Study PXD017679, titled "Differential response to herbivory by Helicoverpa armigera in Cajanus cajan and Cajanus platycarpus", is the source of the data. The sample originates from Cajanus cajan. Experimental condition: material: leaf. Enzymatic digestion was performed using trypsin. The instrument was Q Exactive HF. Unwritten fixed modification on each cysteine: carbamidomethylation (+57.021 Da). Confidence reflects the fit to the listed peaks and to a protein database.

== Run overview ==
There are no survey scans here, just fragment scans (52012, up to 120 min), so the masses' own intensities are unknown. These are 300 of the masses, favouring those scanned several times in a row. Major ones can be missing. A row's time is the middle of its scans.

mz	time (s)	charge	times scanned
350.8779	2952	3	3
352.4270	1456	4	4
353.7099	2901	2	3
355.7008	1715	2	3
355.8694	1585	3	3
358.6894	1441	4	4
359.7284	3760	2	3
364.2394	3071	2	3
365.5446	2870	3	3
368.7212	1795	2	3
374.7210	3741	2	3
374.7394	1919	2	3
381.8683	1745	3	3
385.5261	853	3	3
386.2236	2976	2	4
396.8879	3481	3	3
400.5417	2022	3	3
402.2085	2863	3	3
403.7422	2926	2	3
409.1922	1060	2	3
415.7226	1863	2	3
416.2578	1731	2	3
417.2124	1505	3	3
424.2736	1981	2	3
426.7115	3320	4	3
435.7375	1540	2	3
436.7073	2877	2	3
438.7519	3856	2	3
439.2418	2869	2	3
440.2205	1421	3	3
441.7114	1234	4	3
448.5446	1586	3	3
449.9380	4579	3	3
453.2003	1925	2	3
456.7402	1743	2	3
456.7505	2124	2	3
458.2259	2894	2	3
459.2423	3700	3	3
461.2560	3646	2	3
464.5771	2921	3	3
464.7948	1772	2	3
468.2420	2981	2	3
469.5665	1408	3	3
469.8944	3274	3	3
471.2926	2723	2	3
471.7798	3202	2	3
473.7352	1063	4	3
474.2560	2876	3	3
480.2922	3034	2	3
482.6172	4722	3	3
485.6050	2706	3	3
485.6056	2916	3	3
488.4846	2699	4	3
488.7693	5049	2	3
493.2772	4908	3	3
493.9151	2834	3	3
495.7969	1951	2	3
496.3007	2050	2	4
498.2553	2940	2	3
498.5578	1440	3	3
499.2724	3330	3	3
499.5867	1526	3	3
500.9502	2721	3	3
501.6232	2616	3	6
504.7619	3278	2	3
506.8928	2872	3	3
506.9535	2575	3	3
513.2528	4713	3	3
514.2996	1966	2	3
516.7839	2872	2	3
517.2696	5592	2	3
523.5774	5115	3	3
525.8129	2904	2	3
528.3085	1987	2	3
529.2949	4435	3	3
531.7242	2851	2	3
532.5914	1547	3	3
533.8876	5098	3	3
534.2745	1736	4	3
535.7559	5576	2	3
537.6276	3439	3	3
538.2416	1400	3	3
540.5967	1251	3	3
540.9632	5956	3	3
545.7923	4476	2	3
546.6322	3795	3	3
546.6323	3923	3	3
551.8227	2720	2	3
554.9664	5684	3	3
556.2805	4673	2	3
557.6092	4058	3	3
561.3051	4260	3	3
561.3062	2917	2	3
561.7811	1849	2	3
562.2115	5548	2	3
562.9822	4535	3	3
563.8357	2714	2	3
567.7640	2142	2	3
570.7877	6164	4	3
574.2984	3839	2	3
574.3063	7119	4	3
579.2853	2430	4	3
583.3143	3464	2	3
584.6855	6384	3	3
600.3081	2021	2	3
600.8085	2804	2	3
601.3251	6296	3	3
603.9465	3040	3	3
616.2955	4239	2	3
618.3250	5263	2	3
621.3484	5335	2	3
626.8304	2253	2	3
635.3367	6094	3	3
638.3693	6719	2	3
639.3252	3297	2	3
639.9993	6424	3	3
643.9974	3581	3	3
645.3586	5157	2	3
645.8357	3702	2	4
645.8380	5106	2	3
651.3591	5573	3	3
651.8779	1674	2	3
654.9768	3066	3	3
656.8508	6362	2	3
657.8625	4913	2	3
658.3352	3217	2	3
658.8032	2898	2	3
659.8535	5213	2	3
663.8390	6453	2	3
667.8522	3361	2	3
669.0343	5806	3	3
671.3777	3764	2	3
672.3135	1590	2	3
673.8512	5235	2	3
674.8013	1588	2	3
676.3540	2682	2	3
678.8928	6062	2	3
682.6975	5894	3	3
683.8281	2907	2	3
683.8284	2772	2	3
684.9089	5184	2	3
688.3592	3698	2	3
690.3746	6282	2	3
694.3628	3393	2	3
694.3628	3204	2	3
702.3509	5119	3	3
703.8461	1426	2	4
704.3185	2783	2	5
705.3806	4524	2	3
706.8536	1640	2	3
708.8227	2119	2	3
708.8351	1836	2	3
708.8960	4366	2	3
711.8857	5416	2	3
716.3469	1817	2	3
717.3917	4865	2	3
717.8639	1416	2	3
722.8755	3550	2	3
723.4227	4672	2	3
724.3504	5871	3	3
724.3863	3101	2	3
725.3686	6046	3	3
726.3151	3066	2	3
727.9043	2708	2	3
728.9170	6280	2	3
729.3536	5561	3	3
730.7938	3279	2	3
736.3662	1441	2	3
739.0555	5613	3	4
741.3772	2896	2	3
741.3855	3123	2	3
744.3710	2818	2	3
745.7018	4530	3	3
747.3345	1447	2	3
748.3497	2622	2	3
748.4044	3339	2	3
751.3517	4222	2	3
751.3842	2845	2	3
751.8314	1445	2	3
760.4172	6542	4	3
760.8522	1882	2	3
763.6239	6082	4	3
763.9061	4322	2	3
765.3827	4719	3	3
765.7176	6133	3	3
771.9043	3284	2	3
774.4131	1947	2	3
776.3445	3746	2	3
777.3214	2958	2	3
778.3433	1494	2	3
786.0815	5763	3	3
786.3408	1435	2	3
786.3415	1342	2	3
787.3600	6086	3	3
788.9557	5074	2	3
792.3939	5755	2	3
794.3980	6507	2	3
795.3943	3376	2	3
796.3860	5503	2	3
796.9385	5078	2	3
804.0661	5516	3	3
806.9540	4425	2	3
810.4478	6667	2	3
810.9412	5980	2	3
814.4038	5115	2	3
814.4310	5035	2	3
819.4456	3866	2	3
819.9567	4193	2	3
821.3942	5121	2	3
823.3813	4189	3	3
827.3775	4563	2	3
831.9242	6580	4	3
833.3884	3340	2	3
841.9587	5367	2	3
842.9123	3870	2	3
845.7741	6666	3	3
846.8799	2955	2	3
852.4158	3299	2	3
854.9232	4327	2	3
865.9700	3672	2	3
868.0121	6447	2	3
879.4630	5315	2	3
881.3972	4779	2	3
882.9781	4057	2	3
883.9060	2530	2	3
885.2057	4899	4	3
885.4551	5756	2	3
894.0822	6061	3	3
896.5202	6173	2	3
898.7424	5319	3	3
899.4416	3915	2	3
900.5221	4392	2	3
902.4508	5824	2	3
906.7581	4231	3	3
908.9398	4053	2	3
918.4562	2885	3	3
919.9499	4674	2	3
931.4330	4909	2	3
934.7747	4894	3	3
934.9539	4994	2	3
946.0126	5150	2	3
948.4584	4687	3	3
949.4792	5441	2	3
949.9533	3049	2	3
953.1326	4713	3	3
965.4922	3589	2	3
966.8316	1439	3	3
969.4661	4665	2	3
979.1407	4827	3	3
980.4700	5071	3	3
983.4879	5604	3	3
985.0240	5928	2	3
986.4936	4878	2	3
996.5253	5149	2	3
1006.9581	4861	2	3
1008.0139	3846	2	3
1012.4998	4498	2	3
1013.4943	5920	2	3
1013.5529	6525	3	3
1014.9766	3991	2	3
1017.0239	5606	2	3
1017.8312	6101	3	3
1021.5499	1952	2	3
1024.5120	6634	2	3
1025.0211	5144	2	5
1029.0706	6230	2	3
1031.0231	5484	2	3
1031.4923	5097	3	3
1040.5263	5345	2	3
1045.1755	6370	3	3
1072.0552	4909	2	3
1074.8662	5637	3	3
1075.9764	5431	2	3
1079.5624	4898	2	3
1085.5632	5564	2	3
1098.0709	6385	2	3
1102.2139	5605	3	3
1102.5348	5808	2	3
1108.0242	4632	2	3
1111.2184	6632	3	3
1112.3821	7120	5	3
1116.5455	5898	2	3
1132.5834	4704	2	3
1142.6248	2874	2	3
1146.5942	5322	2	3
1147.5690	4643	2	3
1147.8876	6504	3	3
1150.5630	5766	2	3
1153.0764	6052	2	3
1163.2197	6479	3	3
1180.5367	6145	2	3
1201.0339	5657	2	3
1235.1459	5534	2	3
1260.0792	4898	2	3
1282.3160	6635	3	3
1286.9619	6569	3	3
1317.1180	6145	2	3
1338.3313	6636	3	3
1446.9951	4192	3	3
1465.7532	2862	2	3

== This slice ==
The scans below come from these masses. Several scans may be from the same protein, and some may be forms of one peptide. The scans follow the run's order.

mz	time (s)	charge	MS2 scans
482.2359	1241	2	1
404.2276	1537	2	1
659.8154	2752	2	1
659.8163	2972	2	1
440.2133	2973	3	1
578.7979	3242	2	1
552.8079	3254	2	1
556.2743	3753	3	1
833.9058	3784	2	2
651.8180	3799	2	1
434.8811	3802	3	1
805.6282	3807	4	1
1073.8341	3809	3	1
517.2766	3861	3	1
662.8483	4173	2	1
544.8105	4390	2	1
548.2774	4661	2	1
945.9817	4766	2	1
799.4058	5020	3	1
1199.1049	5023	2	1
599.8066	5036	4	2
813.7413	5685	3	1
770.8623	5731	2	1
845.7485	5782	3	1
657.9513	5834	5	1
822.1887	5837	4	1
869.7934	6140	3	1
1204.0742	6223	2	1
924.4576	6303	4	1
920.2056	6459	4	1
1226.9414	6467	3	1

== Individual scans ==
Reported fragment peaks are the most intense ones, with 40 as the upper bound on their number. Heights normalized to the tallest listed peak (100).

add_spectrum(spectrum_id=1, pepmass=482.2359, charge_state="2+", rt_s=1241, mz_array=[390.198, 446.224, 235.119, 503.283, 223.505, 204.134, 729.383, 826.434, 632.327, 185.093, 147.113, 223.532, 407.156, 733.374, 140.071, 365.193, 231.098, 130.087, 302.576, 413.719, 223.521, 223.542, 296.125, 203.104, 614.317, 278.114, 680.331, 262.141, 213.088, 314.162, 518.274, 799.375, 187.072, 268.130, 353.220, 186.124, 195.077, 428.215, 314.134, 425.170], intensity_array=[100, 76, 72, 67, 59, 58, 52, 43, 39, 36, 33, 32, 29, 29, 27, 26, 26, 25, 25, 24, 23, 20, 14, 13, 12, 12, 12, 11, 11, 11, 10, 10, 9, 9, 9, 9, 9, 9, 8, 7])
Sequences that fit:
1. ETTEIGEGK	99%
Assignments:
390.198 → y4
503.283 → y5
204.134 → y2
632.327 → y6
147.113 → y1
733.374 → y7
231.098 → b2
130.087 → y1-NH3
203.104 → a2
614.317 → y6-H2O
213.088 → b2-H2O
186.124 → y2-H2O
314.134 → b3-H2O

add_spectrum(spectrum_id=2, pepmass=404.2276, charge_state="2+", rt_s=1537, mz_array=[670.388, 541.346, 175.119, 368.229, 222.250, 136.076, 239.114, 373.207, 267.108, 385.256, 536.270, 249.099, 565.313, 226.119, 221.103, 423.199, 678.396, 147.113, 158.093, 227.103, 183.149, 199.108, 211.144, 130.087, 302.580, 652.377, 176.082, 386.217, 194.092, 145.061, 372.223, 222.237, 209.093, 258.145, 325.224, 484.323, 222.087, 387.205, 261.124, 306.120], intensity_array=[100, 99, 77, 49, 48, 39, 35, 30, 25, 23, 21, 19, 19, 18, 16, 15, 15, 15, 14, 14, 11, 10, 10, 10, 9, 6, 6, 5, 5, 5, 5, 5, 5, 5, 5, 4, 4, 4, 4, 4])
Sequences that fit:
1. HEGVPLR	99%
Assignments:
670.388 → y6
541.346 → y5
175.119 → y1
368.229 → y3-NH3
239.114 → a2
267.108 → b2
385.256 → y3
249.099 → b2-H2O
423.199 → b4
158.093 → y1-NH3
183.149 → internal PL-CO
211.144 → internal PL
652.377 → y6-H2O
484.323 → y4
306.120 → b3-H2O

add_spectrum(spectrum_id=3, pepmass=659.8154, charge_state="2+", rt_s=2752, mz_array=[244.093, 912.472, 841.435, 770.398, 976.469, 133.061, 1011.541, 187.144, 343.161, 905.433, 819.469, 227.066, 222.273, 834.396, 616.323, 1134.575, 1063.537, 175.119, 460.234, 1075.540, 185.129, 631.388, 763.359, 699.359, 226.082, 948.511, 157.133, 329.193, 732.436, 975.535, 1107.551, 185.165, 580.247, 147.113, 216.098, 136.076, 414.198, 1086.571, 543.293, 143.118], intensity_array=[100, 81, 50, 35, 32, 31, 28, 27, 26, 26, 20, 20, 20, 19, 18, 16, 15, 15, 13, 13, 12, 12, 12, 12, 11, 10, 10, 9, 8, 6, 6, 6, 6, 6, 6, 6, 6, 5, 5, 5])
Sequences that fit:
1. DQVAAAM(+15.99)GVMGPR	99%
Assignments:
244.093 → b2
912.472 → y10-CH4SO
841.435 → y9-CH4SO
770.398 → y8-CH4SO
976.469 → y10
1011.541 → y11-CH4SO
343.161 → b3
905.433 → y9
227.066 → b2-NH3
834.396 → y8
616.323 → y6
175.119 → y1
460.234 → y4
1075.540 → y11
763.359 → y7
699.359 → y7-CH4SO
226.082 → b2-H2O
329.193 → y3
216.098 → a2
414.198 → b4

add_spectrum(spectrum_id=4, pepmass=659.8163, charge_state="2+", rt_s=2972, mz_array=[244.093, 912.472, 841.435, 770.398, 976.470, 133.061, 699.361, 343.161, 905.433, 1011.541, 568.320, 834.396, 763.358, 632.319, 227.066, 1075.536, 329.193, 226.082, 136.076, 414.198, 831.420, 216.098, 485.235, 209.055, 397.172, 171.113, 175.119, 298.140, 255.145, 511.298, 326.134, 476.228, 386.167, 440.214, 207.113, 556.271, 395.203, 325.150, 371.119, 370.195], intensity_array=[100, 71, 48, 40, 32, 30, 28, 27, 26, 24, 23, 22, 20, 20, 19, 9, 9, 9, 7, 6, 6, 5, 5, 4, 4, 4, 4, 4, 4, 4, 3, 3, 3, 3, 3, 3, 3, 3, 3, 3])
The same precursor as scan 3, but 4 min later. A modification may sit on another residue here, which would move the fragments between the two sites. The peaks in common include scan 3's b4, y1, y3, y7, y8, y9, y10 and y11.
Sequences that fit:
1. DQVAAAMGVM(+15.99)GPR	99%
Assignments:
244.093 → b2
912.472 → y10-CH4SO
841.435 → y9-CH4SO
770.398 → y8-CH4SO
976.470 → y10
699.361 → y7-CH4SO
343.161 → b3
905.433 → y9
1011.541 → y11-CH4SO
568.320 → y6-CH4SO
834.396 → y8
763.358 → y7
632.319 → y6
227.066 → b2-NH3
1075.536 → y11
329.193 → y3
226.082 → b2-H2O
414.198 → b4
216.098 → a2
485.235 → b5
397.172 → b4-NH3
171.113 → internal VA
175.119 → y1
255.145 → y2-NH3
511.298 → y5-CH4SO
326.134 → b3-NH3
476.228 → y4
556.271 → b6
325.150 → b3-H2O

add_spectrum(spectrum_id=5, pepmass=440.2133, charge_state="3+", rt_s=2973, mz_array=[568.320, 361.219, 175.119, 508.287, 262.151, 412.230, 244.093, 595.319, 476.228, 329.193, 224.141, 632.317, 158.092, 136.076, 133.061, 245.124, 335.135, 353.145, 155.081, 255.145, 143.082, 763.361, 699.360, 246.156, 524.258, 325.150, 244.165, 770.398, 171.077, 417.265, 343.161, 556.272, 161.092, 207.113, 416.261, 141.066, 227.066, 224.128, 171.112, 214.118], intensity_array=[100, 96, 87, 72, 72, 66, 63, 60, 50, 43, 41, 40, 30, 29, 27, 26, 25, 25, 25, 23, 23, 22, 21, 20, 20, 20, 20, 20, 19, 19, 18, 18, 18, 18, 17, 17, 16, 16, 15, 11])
The same neutral mass as scan 4, in a different charge state and at about the same time. The peaks in common include scan 4's b2, b3, b6, y1, y3, y4, y6 and y7.
Sequences that fit:
1. DQVAAAMGVM(+15.99)GPR	99%
Assignments:
568.320 → y6-CH4SO
175.119 → y1
412.230 → y4-CH4SO
244.093 → b2
476.228 → y4
329.193 → y3
632.317 → y6
158.092 → y1-NH3
255.145 → y2-NH3
763.361 → y7
699.360 → y7-CH4SO
325.150 → b3-H2O
770.398 → y8-CH4SO
343.161 → b3
556.272 → b6
227.066 → b2-NH3
214.118 → internal AAA

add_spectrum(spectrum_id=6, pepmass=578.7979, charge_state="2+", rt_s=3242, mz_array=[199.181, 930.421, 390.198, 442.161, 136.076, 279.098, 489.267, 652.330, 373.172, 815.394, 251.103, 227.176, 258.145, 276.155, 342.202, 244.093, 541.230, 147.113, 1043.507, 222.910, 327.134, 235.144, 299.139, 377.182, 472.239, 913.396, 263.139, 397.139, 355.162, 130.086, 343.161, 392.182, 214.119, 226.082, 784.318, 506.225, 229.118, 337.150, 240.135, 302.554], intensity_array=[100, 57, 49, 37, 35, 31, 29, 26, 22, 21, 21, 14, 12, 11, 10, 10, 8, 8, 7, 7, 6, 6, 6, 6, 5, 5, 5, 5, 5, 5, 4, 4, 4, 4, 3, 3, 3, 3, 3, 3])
Sequences that fit:
1. LIDYYVNEK	99%
Assignments:
199.181 → a2
930.421 → y7
390.198 → y3
442.161 → internal DYY
136.076 → Y immonium
279.098 → internal DY
489.267 → y4
652.330 → y5
373.172 → y3-NH3
815.394 → y6
251.103 → internal DY-CO
227.176 → b2
258.145 → y2-H2O
276.155 → y2
342.202 → b3
244.093 → internal NE
541.230 → internal DYYV
147.113 → y1
1043.507 → y8
327.134 → internal YY
235.144 → internal YV-CO
299.139 → internal YY-CO
377.182 → internal YVN
472.239 → y4-NH3
913.396 → y7-NH3
263.139 → internal YV
130.086 → y1-NH3
343.161 → internal VNE
392.182 → internal IDY
214.119 → internal VN
226.082 → internal NE-H2O
506.225 → internal YVNE
229.118 → internal ID

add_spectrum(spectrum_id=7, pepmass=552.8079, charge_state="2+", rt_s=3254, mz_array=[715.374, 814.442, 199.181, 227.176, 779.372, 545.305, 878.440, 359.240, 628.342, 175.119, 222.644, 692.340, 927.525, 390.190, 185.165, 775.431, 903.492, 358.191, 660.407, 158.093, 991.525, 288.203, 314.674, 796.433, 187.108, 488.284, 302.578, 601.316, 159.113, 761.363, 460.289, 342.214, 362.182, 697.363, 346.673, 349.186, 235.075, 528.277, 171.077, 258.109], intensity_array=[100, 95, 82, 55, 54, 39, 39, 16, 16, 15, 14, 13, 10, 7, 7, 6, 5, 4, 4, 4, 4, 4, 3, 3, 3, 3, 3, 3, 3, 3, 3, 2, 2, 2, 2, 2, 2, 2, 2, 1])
Sequences that fit:
1. LLVSM(+15.99)GEALR	99%
Assignments:
715.374 → y7-CH4SO
814.442 → y8-CH4SO
199.181 → a2
227.176 → b2
779.372 → y7
545.305 → y5
878.440 → y8
359.240 → y3
628.342 → y6-CH4SO
175.119 → y1
692.340 → y6
927.525 → y9-CH4SO
390.190 → y7++
358.191 → y7-CH4SO++
158.093 → y1-NH3
991.525 → y9
288.203 → y2
314.674 → y6-CH4SO++
187.108 → internal VS
488.284 → y4
159.113 → internal VS-CO
761.363 → y7-H2O
342.214 → y3-NH3
346.673 → y6++
235.075 → internal SM(+15.99)
528.277 → y5-NH3
258.109 → internal GEA

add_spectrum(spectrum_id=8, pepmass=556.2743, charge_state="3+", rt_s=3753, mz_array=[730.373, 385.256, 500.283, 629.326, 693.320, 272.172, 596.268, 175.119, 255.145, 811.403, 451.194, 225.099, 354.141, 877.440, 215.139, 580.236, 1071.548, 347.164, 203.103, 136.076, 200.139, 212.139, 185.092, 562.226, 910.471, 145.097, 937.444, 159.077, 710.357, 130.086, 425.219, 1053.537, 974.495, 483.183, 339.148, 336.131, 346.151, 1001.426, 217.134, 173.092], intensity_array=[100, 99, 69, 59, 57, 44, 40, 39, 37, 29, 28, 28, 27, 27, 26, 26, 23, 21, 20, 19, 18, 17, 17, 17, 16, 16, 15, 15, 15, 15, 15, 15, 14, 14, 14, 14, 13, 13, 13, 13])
Sequences that fit:
1. IESHEPPFTEDLPR	99%
Assignments:
730.373 → y6
385.256 → y3
500.283 → y4
629.326 → y5
693.320 → b6
272.172 → y2
596.268 → b5
175.119 → y1
255.145 → y2-NH3
451.194 → internal SHEP
225.099 → internal SH
354.141 → internal ESH
877.440 → y7
215.139 → a2
1071.548 → y9
347.164 → b6++
937.444 → b8
1053.537 → y9-H2O
974.495 → y8
483.183 → internal ESHE
336.131 → internal ESH-H2O

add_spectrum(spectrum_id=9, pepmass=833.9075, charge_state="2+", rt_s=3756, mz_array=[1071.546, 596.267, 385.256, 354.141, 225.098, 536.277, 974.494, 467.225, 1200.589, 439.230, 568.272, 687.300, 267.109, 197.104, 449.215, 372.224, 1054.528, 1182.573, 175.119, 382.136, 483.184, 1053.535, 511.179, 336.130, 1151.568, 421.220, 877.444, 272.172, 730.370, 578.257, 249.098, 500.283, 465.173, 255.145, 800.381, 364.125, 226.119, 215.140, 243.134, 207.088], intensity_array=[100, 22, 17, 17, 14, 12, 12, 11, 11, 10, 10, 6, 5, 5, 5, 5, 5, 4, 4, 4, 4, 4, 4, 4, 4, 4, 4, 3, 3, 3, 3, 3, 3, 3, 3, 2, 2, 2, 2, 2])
The same neutral mass as scan 8, in a different charge state and at about the same time. The peaks in common include that scan's y1, y2, y3, y4, y6, y7, y8 and y9.
Sequences that fit:
1. IESHEPPFTEDLPR	99%
Assignments:
1071.546 → y9
596.267 → b5
385.256 → y3
354.141 → internal ESH
225.098 → internal SH
536.277 → y9++
974.494 → y8
467.225 → b4
1200.589 → y10
439.230 → a4
568.272 → a5
687.300 → internal PPFTED
267.109 → internal HE
197.104 → internal SH-CO
449.215 → b4-H2O
1054.528 → y9-NH3
1182.573 → y10-H2O
175.119 → y1
483.184 → internal ESHE
1053.535 → y9-H2O
336.130 → internal ESH-H2O
877.444 → y7
272.172 → y2
730.370 → y6
578.257 → b5-H2O
249.098 → internal HE-H2O
500.283 → y4
255.145 → y2-NH3
215.140 → a2
243.134 → b2
207.088 → internal SH-H2O

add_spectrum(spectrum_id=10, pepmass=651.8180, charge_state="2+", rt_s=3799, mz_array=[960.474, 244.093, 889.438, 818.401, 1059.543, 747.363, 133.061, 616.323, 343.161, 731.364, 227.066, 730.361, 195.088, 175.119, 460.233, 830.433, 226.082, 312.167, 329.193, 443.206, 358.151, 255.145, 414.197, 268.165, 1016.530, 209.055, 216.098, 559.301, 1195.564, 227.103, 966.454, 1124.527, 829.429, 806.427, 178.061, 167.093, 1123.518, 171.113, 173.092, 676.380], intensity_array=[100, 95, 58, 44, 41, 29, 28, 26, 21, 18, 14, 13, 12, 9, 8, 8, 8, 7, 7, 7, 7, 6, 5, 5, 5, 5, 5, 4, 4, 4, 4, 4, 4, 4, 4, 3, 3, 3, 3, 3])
Relative to scan 3, this peptide measures about 15.99 Da lighter. Recurring here: that scan's b2, b3, b4, y1, y3, y4 and y6. Shifted by that mass: scan 3's y7 to 747.363, y8 to 818.401, y9 to 889.438, y10 to 960.474, y11 to 1059.543.
Sequences that fit:
1. DQVAAAMGVMGPR	99%
Assignments:
960.474 → y10
244.093 → b2
889.438 → y9
818.401 → y8
1059.543 → y11
747.363 → y7
616.323 → y6
343.161 → b3
227.066 → b2-NH3
175.119 → y1
460.233 → y4
226.082 → b2-H2O
312.167 → y3-NH3
329.193 → y3
443.206 → y4-NH3
255.145 → y2-NH3
414.197 → b4
216.098 → a2
559.301 → y5
171.113 → internal VA

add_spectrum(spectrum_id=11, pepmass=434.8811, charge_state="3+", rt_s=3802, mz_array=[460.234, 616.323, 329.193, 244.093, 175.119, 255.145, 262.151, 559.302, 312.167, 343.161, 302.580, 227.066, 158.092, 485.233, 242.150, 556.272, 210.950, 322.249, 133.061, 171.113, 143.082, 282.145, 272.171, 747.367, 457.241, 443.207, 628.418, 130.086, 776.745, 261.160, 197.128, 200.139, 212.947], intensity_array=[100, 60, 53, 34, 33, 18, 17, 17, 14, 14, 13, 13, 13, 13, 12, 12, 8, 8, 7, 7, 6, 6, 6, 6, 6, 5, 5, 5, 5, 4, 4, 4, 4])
The same neutral mass as scan 10, in a different charge state and at about the same time. Recurring here: that scan's b2, b3, y1, y3, y4, y5, y6 and y7.
Sequences that fit:
1. DQVAAAMGVMGPR	99%
Assignments:
460.234 → y4
616.323 → y6
329.193 → y3
244.093 → b2
175.119 → y1
255.145 → y2-NH3
559.302 → y5
312.167 → y3-NH3
343.161 → b3
227.066 → b2-NH3
158.092 → y1-NH3
485.233 → b5
242.150 → internal VAA
556.272 → b6
171.113 → internal VA
143.082 → internal AA
272.171 → y2
747.367 → y7
457.241 → a5
443.207 → y4-NH3

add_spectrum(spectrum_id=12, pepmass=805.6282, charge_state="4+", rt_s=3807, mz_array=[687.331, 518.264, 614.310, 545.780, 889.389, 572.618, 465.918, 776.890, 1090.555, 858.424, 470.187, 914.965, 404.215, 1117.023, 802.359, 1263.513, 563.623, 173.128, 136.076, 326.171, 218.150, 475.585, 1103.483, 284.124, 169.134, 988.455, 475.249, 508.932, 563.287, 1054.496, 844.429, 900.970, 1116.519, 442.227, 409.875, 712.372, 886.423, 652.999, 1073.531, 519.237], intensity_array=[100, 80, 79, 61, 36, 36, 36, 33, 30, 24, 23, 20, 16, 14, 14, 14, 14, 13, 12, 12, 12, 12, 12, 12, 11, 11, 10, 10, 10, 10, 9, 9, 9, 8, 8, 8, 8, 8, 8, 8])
Sequences that fit:
1. RPRPPWNADHPVEYIQCDVSDPADADAK	99%
Assignments:
687.331 → y7
518.264 → b13+++
614.310 → b10++
545.780 → b9++
889.389 → y9
572.618 → b14+++
776.890 → b13++
1090.555 → b9
858.424 → b14++
470.187 → internal PADAD
914.965 → b15++
404.215 → y4
1117.023 → b18++ isotope
802.359 → y8
1263.513 → y12
136.076 → Y immonium
326.171 → internal PVE
218.150 → y2
475.585 → b12+++ isotope
1103.483 → y11
284.124 → internal DPA
988.455 → y10
475.249 → b12+++
1116.519 → b18++
442.227 → b11+++
409.875 → b10+++
712.372 → b12++
652.999 → b16+++
1073.531 → b9-NH3
519.237 → y5

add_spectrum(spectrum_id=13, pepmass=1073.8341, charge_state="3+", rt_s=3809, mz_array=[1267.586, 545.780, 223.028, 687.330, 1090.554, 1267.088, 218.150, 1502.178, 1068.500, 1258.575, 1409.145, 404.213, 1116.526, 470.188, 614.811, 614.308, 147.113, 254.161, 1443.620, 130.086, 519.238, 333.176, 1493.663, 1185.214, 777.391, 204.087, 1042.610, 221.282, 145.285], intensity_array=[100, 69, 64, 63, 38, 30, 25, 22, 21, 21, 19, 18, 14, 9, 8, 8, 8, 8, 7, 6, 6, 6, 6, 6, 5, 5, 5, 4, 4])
The same neutral mass as scan 12, in a different charge state and at about the same time. Recurring here: that scan's b9, b9++, b10++, b18++, y2, y4, y5 and y7.
Sequences that fit:
1. RPRPPWNADHPVEYIQCDVSDPADADAK	90%
Assignments:
545.780 → b9++
687.330 → y7
1090.554 → b9
1267.088 → b21++
218.150 → y2
1258.575 → b21-NH3++
404.213 → y4
1116.526 → b18++
470.188 → internal PADAD
614.811 → b10++ isotope
614.308 → b10++
147.113 → y1
254.161 → b2
130.086 → y1-NH3
519.238 → y5
333.176 → y3

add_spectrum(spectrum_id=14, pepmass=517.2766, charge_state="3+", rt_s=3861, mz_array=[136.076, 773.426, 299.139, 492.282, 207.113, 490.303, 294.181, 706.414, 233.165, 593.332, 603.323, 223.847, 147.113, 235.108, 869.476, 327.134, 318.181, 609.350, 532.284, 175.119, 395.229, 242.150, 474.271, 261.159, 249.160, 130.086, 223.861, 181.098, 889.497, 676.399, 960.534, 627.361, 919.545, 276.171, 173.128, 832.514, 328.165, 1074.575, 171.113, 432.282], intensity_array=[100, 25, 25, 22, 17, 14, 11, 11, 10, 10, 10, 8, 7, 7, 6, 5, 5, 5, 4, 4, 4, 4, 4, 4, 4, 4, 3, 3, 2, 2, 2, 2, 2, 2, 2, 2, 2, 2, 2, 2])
Sequences that fit:
1. AYLQNAYVHPVFK	99%
Assignments:
136.076 → Y immonium
207.113 → a2
490.303 → y4
294.181 → y2
147.113 → y1
235.108 → b2
242.150 → internal LQ
130.086 → y1-NH3
889.497 → y7
960.534 → y8
627.361 → y5
276.171 → y2-H2O
1074.575 → y9

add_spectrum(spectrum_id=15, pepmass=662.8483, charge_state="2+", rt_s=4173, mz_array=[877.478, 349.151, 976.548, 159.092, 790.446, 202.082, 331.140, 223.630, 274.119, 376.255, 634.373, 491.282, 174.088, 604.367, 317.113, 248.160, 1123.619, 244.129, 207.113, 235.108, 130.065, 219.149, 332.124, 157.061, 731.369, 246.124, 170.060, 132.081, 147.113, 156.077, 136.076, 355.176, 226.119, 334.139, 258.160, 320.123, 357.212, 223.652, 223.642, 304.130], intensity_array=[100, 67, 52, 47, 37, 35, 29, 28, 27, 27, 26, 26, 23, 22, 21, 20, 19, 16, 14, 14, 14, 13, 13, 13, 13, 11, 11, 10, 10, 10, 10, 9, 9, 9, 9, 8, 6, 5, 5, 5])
Sequences that fit:
1. NSFVSWIDKTK	99%
Assignments:
877.478 → y7
349.151 → b3
976.548 → y8
159.092 → W immonium
790.446 → y6
202.082 → b2
331.140 → b3-H2O
274.119 → internal SW
376.255 → y3
491.282 → y4
174.088 → a2
604.367 → y5
248.160 → y2
1123.619 → y9
244.129 → internal DK
207.113 → internal SF-CO
235.108 → internal SF
332.124 → b3-NH3
246.124 → internal SW-CO
147.113 → y1
357.212 → internal IDK

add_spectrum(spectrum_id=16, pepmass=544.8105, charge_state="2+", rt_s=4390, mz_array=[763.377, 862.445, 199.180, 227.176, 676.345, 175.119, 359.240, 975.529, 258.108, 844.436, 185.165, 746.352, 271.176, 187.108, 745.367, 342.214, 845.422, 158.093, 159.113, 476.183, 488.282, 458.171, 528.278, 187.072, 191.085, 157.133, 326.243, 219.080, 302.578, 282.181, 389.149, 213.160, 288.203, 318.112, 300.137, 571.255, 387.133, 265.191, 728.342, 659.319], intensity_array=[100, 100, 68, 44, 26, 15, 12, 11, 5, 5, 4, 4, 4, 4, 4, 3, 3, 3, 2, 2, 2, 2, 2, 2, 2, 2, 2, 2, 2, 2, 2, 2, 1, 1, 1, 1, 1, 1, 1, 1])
Relative to scan 7, this peptide measures about 15.99 Da lighter. The peaks in common include that scan's b2, y1, y2, y3 and y4. Shifted by that mass: scan 7's y6 to 676.345, y7 to 763.377, y8 to 862.445, y9 to 975.529.
Sequences that fit:
1. LLVSMGEALR	99%
Assignments:
763.377 → y7
862.445 → y8
199.180 → a2
227.176 → b2
676.345 → y6
175.119 → y1
359.240 → y3
975.529 → y9
258.108 → internal GEA
844.436 → y8-H2O
185.165 → internal LV-CO
746.352 → y7-NH3
271.176 → y2-NH3
187.108 → internal VS
745.367 → y7-H2O
342.214 → y3-NH3
845.422 → y8-NH3
158.093 → y1-NH3
159.113 → internal VS-CO
488.282 → y4
528.278 → y5-NH3
187.072 → internal GE
191.085 → internal SM-CO
326.243 → b3
219.080 → internal SM
389.149 → internal MGEA
213.160 → internal LV
288.203 → y2
318.112 → internal MGE
659.319 → y6-NH3

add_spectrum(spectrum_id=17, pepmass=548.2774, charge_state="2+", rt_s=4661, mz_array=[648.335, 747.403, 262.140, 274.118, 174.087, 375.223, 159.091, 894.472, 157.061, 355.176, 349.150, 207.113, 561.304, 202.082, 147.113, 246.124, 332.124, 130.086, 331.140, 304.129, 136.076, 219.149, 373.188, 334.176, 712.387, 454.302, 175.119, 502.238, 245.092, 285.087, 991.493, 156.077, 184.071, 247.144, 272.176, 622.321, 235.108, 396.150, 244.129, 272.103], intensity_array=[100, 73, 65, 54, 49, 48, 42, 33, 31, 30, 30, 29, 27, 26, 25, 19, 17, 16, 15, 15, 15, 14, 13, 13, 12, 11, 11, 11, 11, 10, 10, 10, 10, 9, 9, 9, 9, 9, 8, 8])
Relative to scan 15, this peptide measures about 229.14 Da lighter. Shared peaks include scan 15's b2, b3 and y1. Shifted by that mass: scan 15's y4 to 262.140 (y2 here), y5 to 375.223 (y3 here), y6 to 561.304 (y4 here), y7 to 648.335 (y5 here), y8 to 747.403 (y6 here).
Sequences that fit:
1. NSFVSWIDK	99%
Assignments:
648.335 → y5
747.403 → y6
262.140 → y2
274.118 → internal SW
174.087 → a2
375.223 → y3
159.091 → W immonium
894.472 → y7
355.176 → internal VSW-H2O
349.150 → b3
207.113 → internal SF-CO
561.304 → y4
202.082 → b2
147.113 → y1
246.124 → internal SW-CO
332.124 → b3-NH3
130.086 → y1-NH3
331.140 → b3-H2O
219.149 → internal FV-CO
373.188 → internal VSW
334.176 → internal SFV
184.071 → b2-H2O
247.144 → internal FV
235.108 → internal SF
244.129 → y2-H2O

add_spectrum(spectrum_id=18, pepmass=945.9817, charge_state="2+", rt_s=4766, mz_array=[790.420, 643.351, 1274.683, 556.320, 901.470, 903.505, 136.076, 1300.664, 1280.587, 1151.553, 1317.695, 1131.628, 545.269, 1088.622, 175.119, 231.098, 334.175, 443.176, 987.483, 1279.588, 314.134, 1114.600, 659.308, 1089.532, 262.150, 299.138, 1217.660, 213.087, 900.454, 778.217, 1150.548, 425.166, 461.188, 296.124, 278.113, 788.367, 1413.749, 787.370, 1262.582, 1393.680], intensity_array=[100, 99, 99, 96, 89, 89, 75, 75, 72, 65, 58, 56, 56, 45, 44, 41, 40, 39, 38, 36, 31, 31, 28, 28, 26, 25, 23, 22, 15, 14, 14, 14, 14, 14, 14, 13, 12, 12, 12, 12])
Compared with scan 1, the neutral mass is about 927.49 Da heavier. Recurring here: that scan's b2. Shifted by that mass: that scan's y2 to 1131.628 (y10 here), y4 to 1317.695 (y12 here).
Sequences that fit:
1. ETTEIGEGK(+43.01)LFSPGNLR	90%
Assignments:
790.420 → y7
643.351 → y6
556.320 → y5
903.505 → y8
1300.664 → y12-NH3
1317.695 → y12
1131.628 → y10
175.119 → y1
231.098 → b2
443.176 → b4-H2O
314.134 → b3-H2O
1114.600 → y10-NH3
213.087 → b2-H2O
461.188 → b4
1413.749 → y13-NH3

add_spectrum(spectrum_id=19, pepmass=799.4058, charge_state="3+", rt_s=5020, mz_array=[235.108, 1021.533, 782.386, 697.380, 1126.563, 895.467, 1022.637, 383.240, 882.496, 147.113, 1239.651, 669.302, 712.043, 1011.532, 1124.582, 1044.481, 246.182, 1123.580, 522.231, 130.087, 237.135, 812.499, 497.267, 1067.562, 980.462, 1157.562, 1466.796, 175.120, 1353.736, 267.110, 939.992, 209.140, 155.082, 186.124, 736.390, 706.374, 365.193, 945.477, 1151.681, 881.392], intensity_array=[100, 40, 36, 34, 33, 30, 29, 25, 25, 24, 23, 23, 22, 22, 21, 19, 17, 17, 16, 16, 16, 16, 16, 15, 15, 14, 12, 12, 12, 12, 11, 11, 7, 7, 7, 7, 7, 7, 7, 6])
Sequences that fit:
1. DFPGTHEFLLLDEGKWQHVK	99%
Assignments:
235.108 → a2
697.380 → y5
1126.563 → y9
383.240 → y3
882.496 → y7
147.113 → y1
1239.651 → y10
669.302 → internal PGTHEF
712.043 → y18+++
1011.532 → y8
1044.481 → b9
246.182 → y2
522.231 → internal PGTHE
130.087 → y1-NH3
237.135 → internal HV
497.267 → y8-H2O++
1067.562 → y18++
1157.562 → b10
267.110 → internal HE
939.992 → y15++
209.140 → internal HV-CO
155.082 → internal PG
186.124 → internal GK
365.193 → internal QHV

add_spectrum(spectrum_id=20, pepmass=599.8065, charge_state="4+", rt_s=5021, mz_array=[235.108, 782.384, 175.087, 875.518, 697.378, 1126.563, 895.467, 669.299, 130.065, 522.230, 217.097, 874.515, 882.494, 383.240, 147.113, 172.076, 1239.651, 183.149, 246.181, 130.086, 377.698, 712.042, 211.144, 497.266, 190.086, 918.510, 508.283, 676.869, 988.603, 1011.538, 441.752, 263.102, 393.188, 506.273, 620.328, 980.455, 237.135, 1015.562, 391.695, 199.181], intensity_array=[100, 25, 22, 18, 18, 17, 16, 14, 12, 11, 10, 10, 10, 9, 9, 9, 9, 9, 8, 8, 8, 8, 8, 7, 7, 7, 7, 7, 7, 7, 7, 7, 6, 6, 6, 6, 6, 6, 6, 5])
The same neutral mass as scan 19, in a different charge state and at about the same time. Shared peaks include that scan's y2, y3, y5, y7, y8, y9, y10 and y18+++.
Sequences that fit:
1. DFPGTHEFLLLDEGKWQHVK	99%
Assignments:
235.108 → a2
697.378 → y5
1126.563 → y9
669.299 → internal PGTHEF
522.230 → internal PGTHE
882.494 → y7
383.240 → y3
147.113 → y1
1239.651 → y10
246.181 → y2
130.086 → y1-NH3
712.042 → y18+++
497.266 → y8-H2O++
676.869 → y11++
1011.538 → y8
441.752 → y7++
263.102 → b2
393.188 → internal PGTH
506.273 → y8++
620.328 → y10++
237.135 → internal HV

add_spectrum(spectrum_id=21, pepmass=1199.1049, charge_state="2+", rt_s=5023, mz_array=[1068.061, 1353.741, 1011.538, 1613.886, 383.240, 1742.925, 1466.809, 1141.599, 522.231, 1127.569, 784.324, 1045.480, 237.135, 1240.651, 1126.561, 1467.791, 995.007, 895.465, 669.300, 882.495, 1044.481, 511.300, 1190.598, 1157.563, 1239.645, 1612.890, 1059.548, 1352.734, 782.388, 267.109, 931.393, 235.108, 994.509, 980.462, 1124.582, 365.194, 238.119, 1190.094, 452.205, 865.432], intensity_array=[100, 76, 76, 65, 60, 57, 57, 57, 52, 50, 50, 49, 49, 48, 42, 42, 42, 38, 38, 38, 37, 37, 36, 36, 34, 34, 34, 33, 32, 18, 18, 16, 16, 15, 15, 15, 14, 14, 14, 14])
Sequences that fit:
1. DFPGTHEFLLLDEGKWQHVK isolated at M+1	90%
Assignments:
1353.741 → y11 isotope
1011.538 → y8
1613.886 → y13 isotope
383.240 → y3
522.231 → internal PGTHE
1127.569 → y9 isotope
784.324 → b7
1045.480 → b9 isotope
1240.651 → y10 isotope
1126.561 → y9
669.300 → internal PGTHEF
882.495 → y7
1044.481 → b9
511.300 → y4
1190.598 → prec-NH3++ isotope
1157.563 → b10
1239.645 → y10
1612.890 → y13
1352.734 → y11
931.393 → b8
235.108 → a2
994.509 → y8-NH3
365.194 → internal QHV
1190.094 → prec-NH3++
452.205 → internal WQH

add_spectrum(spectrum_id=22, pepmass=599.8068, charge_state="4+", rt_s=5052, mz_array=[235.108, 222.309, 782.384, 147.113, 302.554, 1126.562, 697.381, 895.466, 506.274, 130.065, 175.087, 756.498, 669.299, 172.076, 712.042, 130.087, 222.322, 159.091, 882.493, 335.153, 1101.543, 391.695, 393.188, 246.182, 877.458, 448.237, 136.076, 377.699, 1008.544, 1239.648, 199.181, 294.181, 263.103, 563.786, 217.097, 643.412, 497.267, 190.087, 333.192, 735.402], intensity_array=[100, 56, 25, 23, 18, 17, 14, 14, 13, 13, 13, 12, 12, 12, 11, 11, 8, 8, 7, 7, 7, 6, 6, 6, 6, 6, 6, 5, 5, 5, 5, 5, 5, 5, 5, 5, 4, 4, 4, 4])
The same precursor as scan 20. Recurring here: that scan's y1, y2, y5, y7, y8++, y9, y10 and y18+++.
Sequences that fit:
1. DFPGTHEFLLLDEGKWQHVK	90%
Assignments:
235.108 → a2
147.113 → y1
1126.562 → y9
697.381 → y5
506.274 → y8++
669.299 → internal PGTHEF
712.042 → y18+++
130.087 → y1-NH3
159.091 → W immonium
882.493 → y7
393.188 → internal PGTH
246.182 → y2
1239.648 → y10
263.103 → b2
563.786 → y9++
497.267 → y8-H2O++

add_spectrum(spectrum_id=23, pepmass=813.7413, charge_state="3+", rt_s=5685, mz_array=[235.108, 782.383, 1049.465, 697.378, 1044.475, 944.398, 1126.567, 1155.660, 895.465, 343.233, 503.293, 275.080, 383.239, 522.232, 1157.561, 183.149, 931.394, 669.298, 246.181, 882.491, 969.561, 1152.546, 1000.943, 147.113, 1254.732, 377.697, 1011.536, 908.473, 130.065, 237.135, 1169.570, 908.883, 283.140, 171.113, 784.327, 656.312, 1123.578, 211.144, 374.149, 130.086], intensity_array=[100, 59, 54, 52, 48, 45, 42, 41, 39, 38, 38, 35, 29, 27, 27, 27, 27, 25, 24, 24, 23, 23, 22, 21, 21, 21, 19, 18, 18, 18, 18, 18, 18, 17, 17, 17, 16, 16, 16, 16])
Sequences that fit: unidentified

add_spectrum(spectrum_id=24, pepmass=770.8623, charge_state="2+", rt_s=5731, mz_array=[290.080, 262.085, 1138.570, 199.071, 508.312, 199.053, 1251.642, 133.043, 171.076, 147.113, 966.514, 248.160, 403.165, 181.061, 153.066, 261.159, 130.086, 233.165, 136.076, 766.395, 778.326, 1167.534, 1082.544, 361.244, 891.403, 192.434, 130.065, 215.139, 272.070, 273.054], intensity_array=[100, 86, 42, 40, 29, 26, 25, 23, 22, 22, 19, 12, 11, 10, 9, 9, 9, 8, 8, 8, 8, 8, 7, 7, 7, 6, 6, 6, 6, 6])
Sequences that fit:
1. CEIGDSLEEFLTK	99%
Assignments:
290.080 → b2
262.085 → a2
1138.570 → y10
508.312 → y4
1251.642 → y11
133.043 → a1
147.113 → y1
966.514 → y8
248.160 → y2
403.165 → b3
261.159 → internal FL
130.086 → y1-NH3
233.165 → internal FL-CO
766.395 → y6
361.244 → y3
215.139 → internal LT
272.070 → b2-H2O

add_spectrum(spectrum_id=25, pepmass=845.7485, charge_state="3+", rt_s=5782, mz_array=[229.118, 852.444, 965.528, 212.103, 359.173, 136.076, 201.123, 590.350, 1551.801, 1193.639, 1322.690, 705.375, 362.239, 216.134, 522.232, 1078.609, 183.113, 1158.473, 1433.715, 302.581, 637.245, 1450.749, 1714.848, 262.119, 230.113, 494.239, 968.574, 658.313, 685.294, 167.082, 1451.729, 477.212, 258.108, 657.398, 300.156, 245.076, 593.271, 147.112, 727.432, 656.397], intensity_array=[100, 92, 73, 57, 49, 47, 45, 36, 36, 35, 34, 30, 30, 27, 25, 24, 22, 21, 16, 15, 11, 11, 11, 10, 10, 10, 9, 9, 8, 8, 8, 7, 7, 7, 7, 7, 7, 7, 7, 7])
Sequences that fit:
1. LDAPNFYYTQEDILFDEVSKK	99%
Assignments:
229.118 → b2
852.444 → y7
965.528 → y8
212.103 → internal PN
359.173 → internal PNF
136.076 → Y immonium
201.123 → a2
590.350 → y5
1551.801 → y13
1193.639 → y10
1322.690 → y11
705.375 → y6
362.239 → y3
216.134 → internal SK
522.232 → internal PNFY
1078.609 → y9
1433.715 → y12-NH3
1450.749 → y12
1714.848 → y14
262.119 → internal NF
230.113 → internal TQ
658.313 → b6
685.294 → internal PNFYY
258.108 → internal QE
300.156 → b3
245.076 → internal ED
147.112 → y1

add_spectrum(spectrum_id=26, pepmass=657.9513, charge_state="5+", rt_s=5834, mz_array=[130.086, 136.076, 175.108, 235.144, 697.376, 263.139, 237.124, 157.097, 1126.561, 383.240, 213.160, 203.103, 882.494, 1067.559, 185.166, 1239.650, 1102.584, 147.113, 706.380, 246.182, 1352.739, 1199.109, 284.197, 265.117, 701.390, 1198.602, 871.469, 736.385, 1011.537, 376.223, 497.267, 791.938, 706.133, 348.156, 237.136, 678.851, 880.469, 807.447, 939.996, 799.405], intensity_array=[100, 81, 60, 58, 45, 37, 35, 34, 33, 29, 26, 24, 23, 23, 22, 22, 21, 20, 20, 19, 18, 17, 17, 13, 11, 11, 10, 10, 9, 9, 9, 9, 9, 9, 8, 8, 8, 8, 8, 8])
Relative to scan 22, this peptide measures about 889.52 Da heavier. Recurring here: scan 22's y1, y2, y5, y7, y9 and y10.
Sequences that fit:
1. TTYVLALKDFPGTHEFLLLDEGKWQHVK	99%
Assignments:
130.086 → y1-NH3
136.076 → Y immonium
175.108 → a2
235.144 → internal YV-CO
697.376 → y5
263.139 → internal YV
237.124 → internal TY-CO
1126.561 → y9
383.240 → y3
213.160 → internal VL
203.103 → b2
882.494 → y7
1067.559 → y18++
185.166 → internal VL-CO
1239.650 → y10
147.113 → y1
246.182 → y2
1352.739 → y11
1199.109 → y20++ isotope
284.197 → internal VLA
265.117 → internal TY
1198.602 → y20++
871.469 → y14++
1011.537 → y8
376.223 → internal YVL
497.267 → y8-H2O++
348.156 → b3-H2O
237.136 → internal HV
939.996 → y15++
799.405 → y20+++

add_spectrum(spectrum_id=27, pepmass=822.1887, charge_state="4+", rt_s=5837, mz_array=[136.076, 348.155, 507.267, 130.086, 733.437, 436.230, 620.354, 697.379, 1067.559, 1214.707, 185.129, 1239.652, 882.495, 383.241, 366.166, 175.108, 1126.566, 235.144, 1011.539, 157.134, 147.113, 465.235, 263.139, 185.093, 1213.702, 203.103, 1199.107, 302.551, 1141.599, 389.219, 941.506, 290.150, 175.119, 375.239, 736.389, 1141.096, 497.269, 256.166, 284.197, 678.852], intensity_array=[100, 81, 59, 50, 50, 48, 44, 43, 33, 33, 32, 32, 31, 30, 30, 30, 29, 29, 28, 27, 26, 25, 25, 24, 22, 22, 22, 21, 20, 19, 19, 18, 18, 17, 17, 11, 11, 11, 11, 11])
The same neutral mass as scan 26, in a different charge state and at about the same time. Shared peaks include scan 26's y1, y3, y5, y7, y8, y9, y10 and y18++.
Sequences that fit:
1. TTYVLALKDFPGTHEFLLLDEGKWQHVK	90%
Assignments:
136.076 → Y immonium
348.155 → b3-H2O
130.086 → y1-NH3
697.379 → y5
1067.559 → y18++
185.129 → internal LA
1239.652 → y10
882.495 → y7
383.241 → y3
366.166 → b3
175.108 → a2
1126.566 → y9
235.144 → internal YV-CO
1011.539 → y8
157.134 → internal LA-CO
147.113 → y1
465.235 → b4
263.139 → internal YV
185.093 → b2-H2O
203.103 → b2
1141.599 → y19++ isotope
1141.096 → y19++
497.269 → y8-H2O++
284.197 → internal VLA

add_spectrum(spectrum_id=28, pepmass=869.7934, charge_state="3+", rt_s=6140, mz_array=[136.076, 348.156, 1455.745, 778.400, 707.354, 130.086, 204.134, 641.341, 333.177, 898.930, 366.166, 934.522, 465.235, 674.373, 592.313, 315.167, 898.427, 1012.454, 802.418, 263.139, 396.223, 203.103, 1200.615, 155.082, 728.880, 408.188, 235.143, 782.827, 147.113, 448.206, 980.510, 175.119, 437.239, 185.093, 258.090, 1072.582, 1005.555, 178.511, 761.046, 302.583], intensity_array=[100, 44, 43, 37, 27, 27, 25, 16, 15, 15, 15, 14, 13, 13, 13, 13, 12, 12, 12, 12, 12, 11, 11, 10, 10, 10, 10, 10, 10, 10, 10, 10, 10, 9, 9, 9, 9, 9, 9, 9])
Compared with scan 26, the neutral mass is about 678.36 Da lighter. Shared peaks include scan 26's b2 and y1. Shifted by that mass: that scan's y7 to 204.134 (y2 here), y8 to 333.177 (y3 here), y9 to 448.206 (y4 here), y11 to 674.373 (y6 here).
Sequences that fit:
1. TTYVLALKDFPGTHEFLLLDEGK	99%
Assignments:
136.076 → Y immonium
348.156 → b3-H2O
1455.745 → y13
130.086 → y1-NH3
204.134 → y2
333.177 → y3
366.166 → b3
934.522 → y8
465.235 → b4
674.373 → y6
315.167 → y3-H2O
263.139 → internal YV
203.103 → b2
1200.615 → y10
155.082 → internal PG
235.143 → internal YV-CO
147.113 → y1
448.206 → y4
437.239 → a4
185.093 → b2-H2O
1005.555 → b9

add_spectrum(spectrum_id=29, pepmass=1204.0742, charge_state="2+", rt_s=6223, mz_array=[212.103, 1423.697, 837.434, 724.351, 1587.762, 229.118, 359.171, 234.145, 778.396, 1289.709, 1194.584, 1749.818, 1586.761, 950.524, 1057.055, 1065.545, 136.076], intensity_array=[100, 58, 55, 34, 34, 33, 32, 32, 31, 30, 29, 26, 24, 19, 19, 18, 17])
Against scan 25, the neutral mass is about 128.09 Da lighter. Recurring here: that scan's b2. Shifted by that mass: that scan's y3 to 234.145 (y2 here), y7 to 724.351 (y6 here), y8 to 837.434 (y7 here), y9 to 950.524 (y8 here), y10 to 1065.545 (y9 here).
Sequences that fit:
1. LDAPNFYYTQEDILFDEVSK	99%
Assignments:
212.103 → internal PN
1423.697 → y12
837.434 → y7
724.351 → y6
1587.762 → y13 isotope
229.118 → b2
359.171 → internal PNF
234.145 → y2
1194.584 → y10
1749.818 → y14
1586.761 → y13
950.524 → y8
1065.545 → y9
136.076 → Y immonium

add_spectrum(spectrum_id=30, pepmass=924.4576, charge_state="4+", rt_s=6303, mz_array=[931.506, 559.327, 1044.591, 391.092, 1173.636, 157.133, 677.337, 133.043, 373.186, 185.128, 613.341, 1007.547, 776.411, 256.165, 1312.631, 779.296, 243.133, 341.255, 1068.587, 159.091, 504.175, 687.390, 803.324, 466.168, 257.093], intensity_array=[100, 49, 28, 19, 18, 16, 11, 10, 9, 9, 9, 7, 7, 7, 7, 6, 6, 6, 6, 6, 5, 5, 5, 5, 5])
Sequences that fit:
1. LAALSDVTHVFFVSWTNRPTESENSEVNGAM(+15.99)LR isolated at M+1	60%
Assignments:
157.133 → a2
677.337 → y6
185.128 → b2
613.341 → y6-CH4SO
1007.547 → b10
776.411 → y7
256.165 → b3
159.091 → W immonium

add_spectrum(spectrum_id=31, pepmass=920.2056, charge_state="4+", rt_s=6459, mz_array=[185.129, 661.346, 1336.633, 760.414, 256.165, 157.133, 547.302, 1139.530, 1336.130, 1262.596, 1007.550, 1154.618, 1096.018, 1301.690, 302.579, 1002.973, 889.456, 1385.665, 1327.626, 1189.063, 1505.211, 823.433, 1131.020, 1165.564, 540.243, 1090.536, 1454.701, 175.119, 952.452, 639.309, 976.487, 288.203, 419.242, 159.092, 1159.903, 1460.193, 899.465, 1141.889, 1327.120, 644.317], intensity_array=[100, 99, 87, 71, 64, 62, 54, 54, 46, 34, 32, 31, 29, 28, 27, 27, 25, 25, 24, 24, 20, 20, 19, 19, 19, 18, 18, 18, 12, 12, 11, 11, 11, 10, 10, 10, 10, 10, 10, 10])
Sequences that fit:
1. LAALSDVTHVFFVSWTNRPTESENSEVNGAMLR	99%
Assignments:
185.129 → b2
661.346 → y6
1336.633 → y23++ isotope
760.414 → y7
256.165 → b3
157.133 → a2
547.302 → y5
1139.530 → y20++
1336.130 → y23++
1262.596 → y22++
1007.550 → b10
1154.618 → b11
1096.018 → y19++
1301.690 → b12
1002.973 → y18++
889.456 → y8
1385.665 → y24++
1327.626 → y23-NH3++
1189.063 → y21++
1131.020 → y20-NH3++
1090.536 → y10
175.119 → y1
952.452 → y17++
976.487 → y9
288.203 → y2
419.242 → y3
159.092 → W immonium
1327.120 → y23-H2O++
644.317 → y6-NH3

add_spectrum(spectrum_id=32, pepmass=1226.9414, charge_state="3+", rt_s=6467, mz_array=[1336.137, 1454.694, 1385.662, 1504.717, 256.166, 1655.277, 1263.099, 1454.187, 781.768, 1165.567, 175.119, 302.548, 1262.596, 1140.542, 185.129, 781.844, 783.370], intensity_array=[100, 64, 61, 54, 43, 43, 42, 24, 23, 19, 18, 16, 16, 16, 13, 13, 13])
Sequences that fit:
1. LAALSDVTHVFFVSWTNRPTESENSEVNGAMLR isolated at M+1	90%
Assignments:
1336.137 → y23++
1454.694 → y25++ isotope
1385.662 → y24++
1504.717 → y26++
256.166 → b3
1655.277 → y29++
1263.099 → y22++ isotope
1454.187 → y25++
175.119 → y1
1262.596 → y22++
185.129 → b2

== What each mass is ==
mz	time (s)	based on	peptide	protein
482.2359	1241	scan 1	ETTEIGEGK	Sedoheptulose-1,7-bisphosphatase, chloroplastic (A0A151U993)
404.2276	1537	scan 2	HEGVPLR	Uncharacterized protein C757.02c family (A0A151TU12)
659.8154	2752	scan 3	DQVAAAM(+15.99)GVMGPR	Sedoheptulose-1,7-bisphosphatase, chloroplastic (A0A151U993)
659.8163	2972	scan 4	DQVAAAMGVM(+15.99)GPR	Sedoheptulose-1,7-bisphosphatase, chloroplastic (A0A151U993)
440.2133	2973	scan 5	DQVAAAMGVM(+15.99)GPR	Sedoheptulose-1,7-bisphosphatase, chloroplastic (A0A151U993)
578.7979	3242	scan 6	LIDYYVNEK	Sedoheptulose-1,7-bisphosphatase, chloroplastic (A0A151U993)
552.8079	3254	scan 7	LLVSM(+15.99)GEALR	Sedoheptulose-1,7-bisphosphatase, chloroplastic (A0A151U993)
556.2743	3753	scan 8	IESHEPPFTEDLPR	Uncharacterized protein C757.02c family (A0A151TU12)
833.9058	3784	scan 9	IESHEPPFTEDLPR	Uncharacterized protein C757.02c family (A0A151TU12)
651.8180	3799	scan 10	DQVAAAMGVMGPR	Sedoheptulose-1,7-bisphosphatase, chloroplastic (A0A151U993)
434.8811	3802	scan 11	DQVAAAMGVMGPR	Sedoheptulose-1,7-bisphosphatase, chloroplastic (A0A151U993)
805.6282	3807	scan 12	RPRPPWNADHPVEYIQCDVSDPADADAK	Uncharacterized protein C757.02c family (A0A151TU12)
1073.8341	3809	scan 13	RPRPPWNADHPVEYIQCDVSDPADADAK	Uncharacterized protein C757.02c family (A0A151TU12)
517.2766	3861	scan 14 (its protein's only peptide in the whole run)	AYLQNAYVHPVFK	Membrane protein C2G11.09 (A0A151SU28) (rests on one peptide)
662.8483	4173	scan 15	NSFVSWIDKTK	Uncharacterized protein C757.02c family (A0A151TU12)
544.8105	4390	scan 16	LLVSMGEALR	Sedoheptulose-1,7-bisphosphatase, chloroplastic (A0A151U993)
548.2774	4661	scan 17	NSFVSWIDK	Uncharacterized protein C757.02c family (A0A151TU12)
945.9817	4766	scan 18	ETTEIGEGK(+43.01)LFSPGNLR	Sedoheptulose-1,7-bisphosphatase, chloroplastic (A0A151U993)
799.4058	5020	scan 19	DFPGTHEFLLLDEGKWQHVK	Sedoheptulose-1,7-bisphosphatase, chloroplastic (A0A151U993)
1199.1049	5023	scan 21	DFPGTHEFLLLDEGKWQHVK isolated at M+1	Sedoheptulose-1,7-bisphosphatase, chloroplastic (A0A151U993)
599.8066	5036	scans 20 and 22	DFPGTHEFLLLDEGKWQHVK	Sedoheptulose-1,7-bisphosphatase, chloroplastic (A0A151U993)
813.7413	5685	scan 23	unassigned	-
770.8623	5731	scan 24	CEIGDSLEEFLTK	Sedoheptulose-1,7-bisphosphatase, chloroplastic (A0A151U993)
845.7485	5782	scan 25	LDAPNFYYTQEDILFDEVSKK	Uncharacterized protein C757.02c family (A0A151TU12)
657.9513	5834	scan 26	TTYVLALKDFPGTHEFLLLDEGKWQHVK	Sedoheptulose-1,7-bisphosphatase, chloroplastic (A0A151U993)
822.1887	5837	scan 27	TTYVLALKDFPGTHEFLLLDEGKWQHVK	Sedoheptulose-1,7-bisphosphatase, chloroplastic (A0A151U993)
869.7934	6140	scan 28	TTYVLALKDFPGTHEFLLLDEGK	Sedoheptulose-1,7-bisphosphatase, chloroplastic (A0A151U993)
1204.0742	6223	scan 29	LDAPNFYYTQEDILFDEVSK	Uncharacterized protein C757.02c family (A0A151TU12)
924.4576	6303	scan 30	LAALSDVTHVFFVSWTNRPTESENSEVNGAM(+15.99)LR isolated at M+1 (uncertain)	Uncharacterized protein C757.02c family (A0A151TU12), if the peptide is right
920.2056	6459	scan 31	LAALSDVTHVFFVSWTNRPTESENSEVNGAMLR	Uncharacterized protein C757.02c family (A0A151TU12)
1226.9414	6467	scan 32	LAALSDVTHVFFVSWTNRPTESENSEVNGAMLR isolated at M+1	Uncharacterized protein C757.02c family (A0A151TU12)

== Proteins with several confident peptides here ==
- Scans 1, 3, 4, 5, 6, 7, 10, 11, 16, 18, 19, 20, 21, 22, 24, 26, 27 and 28: 9 peptides of Sedoheptulose-1,7-bisphosphatase, chloroplastic (KK1_020103, A0A151U993). These scans cover residues 67-79, 89-98, 203-260 and 271-279 of its 387 residues.
- Scans 2, 8, 9, 12, 13, 15, 17, 25, 29, 31 and 32: 8 peptides of Uncharacterized protein C757.02c family (KK1_009708, A0A151TU12). These scans cover residues 38-98, 133-167, 204-210 and 322-332 of its 338 residues. Scan 30 may belong here too.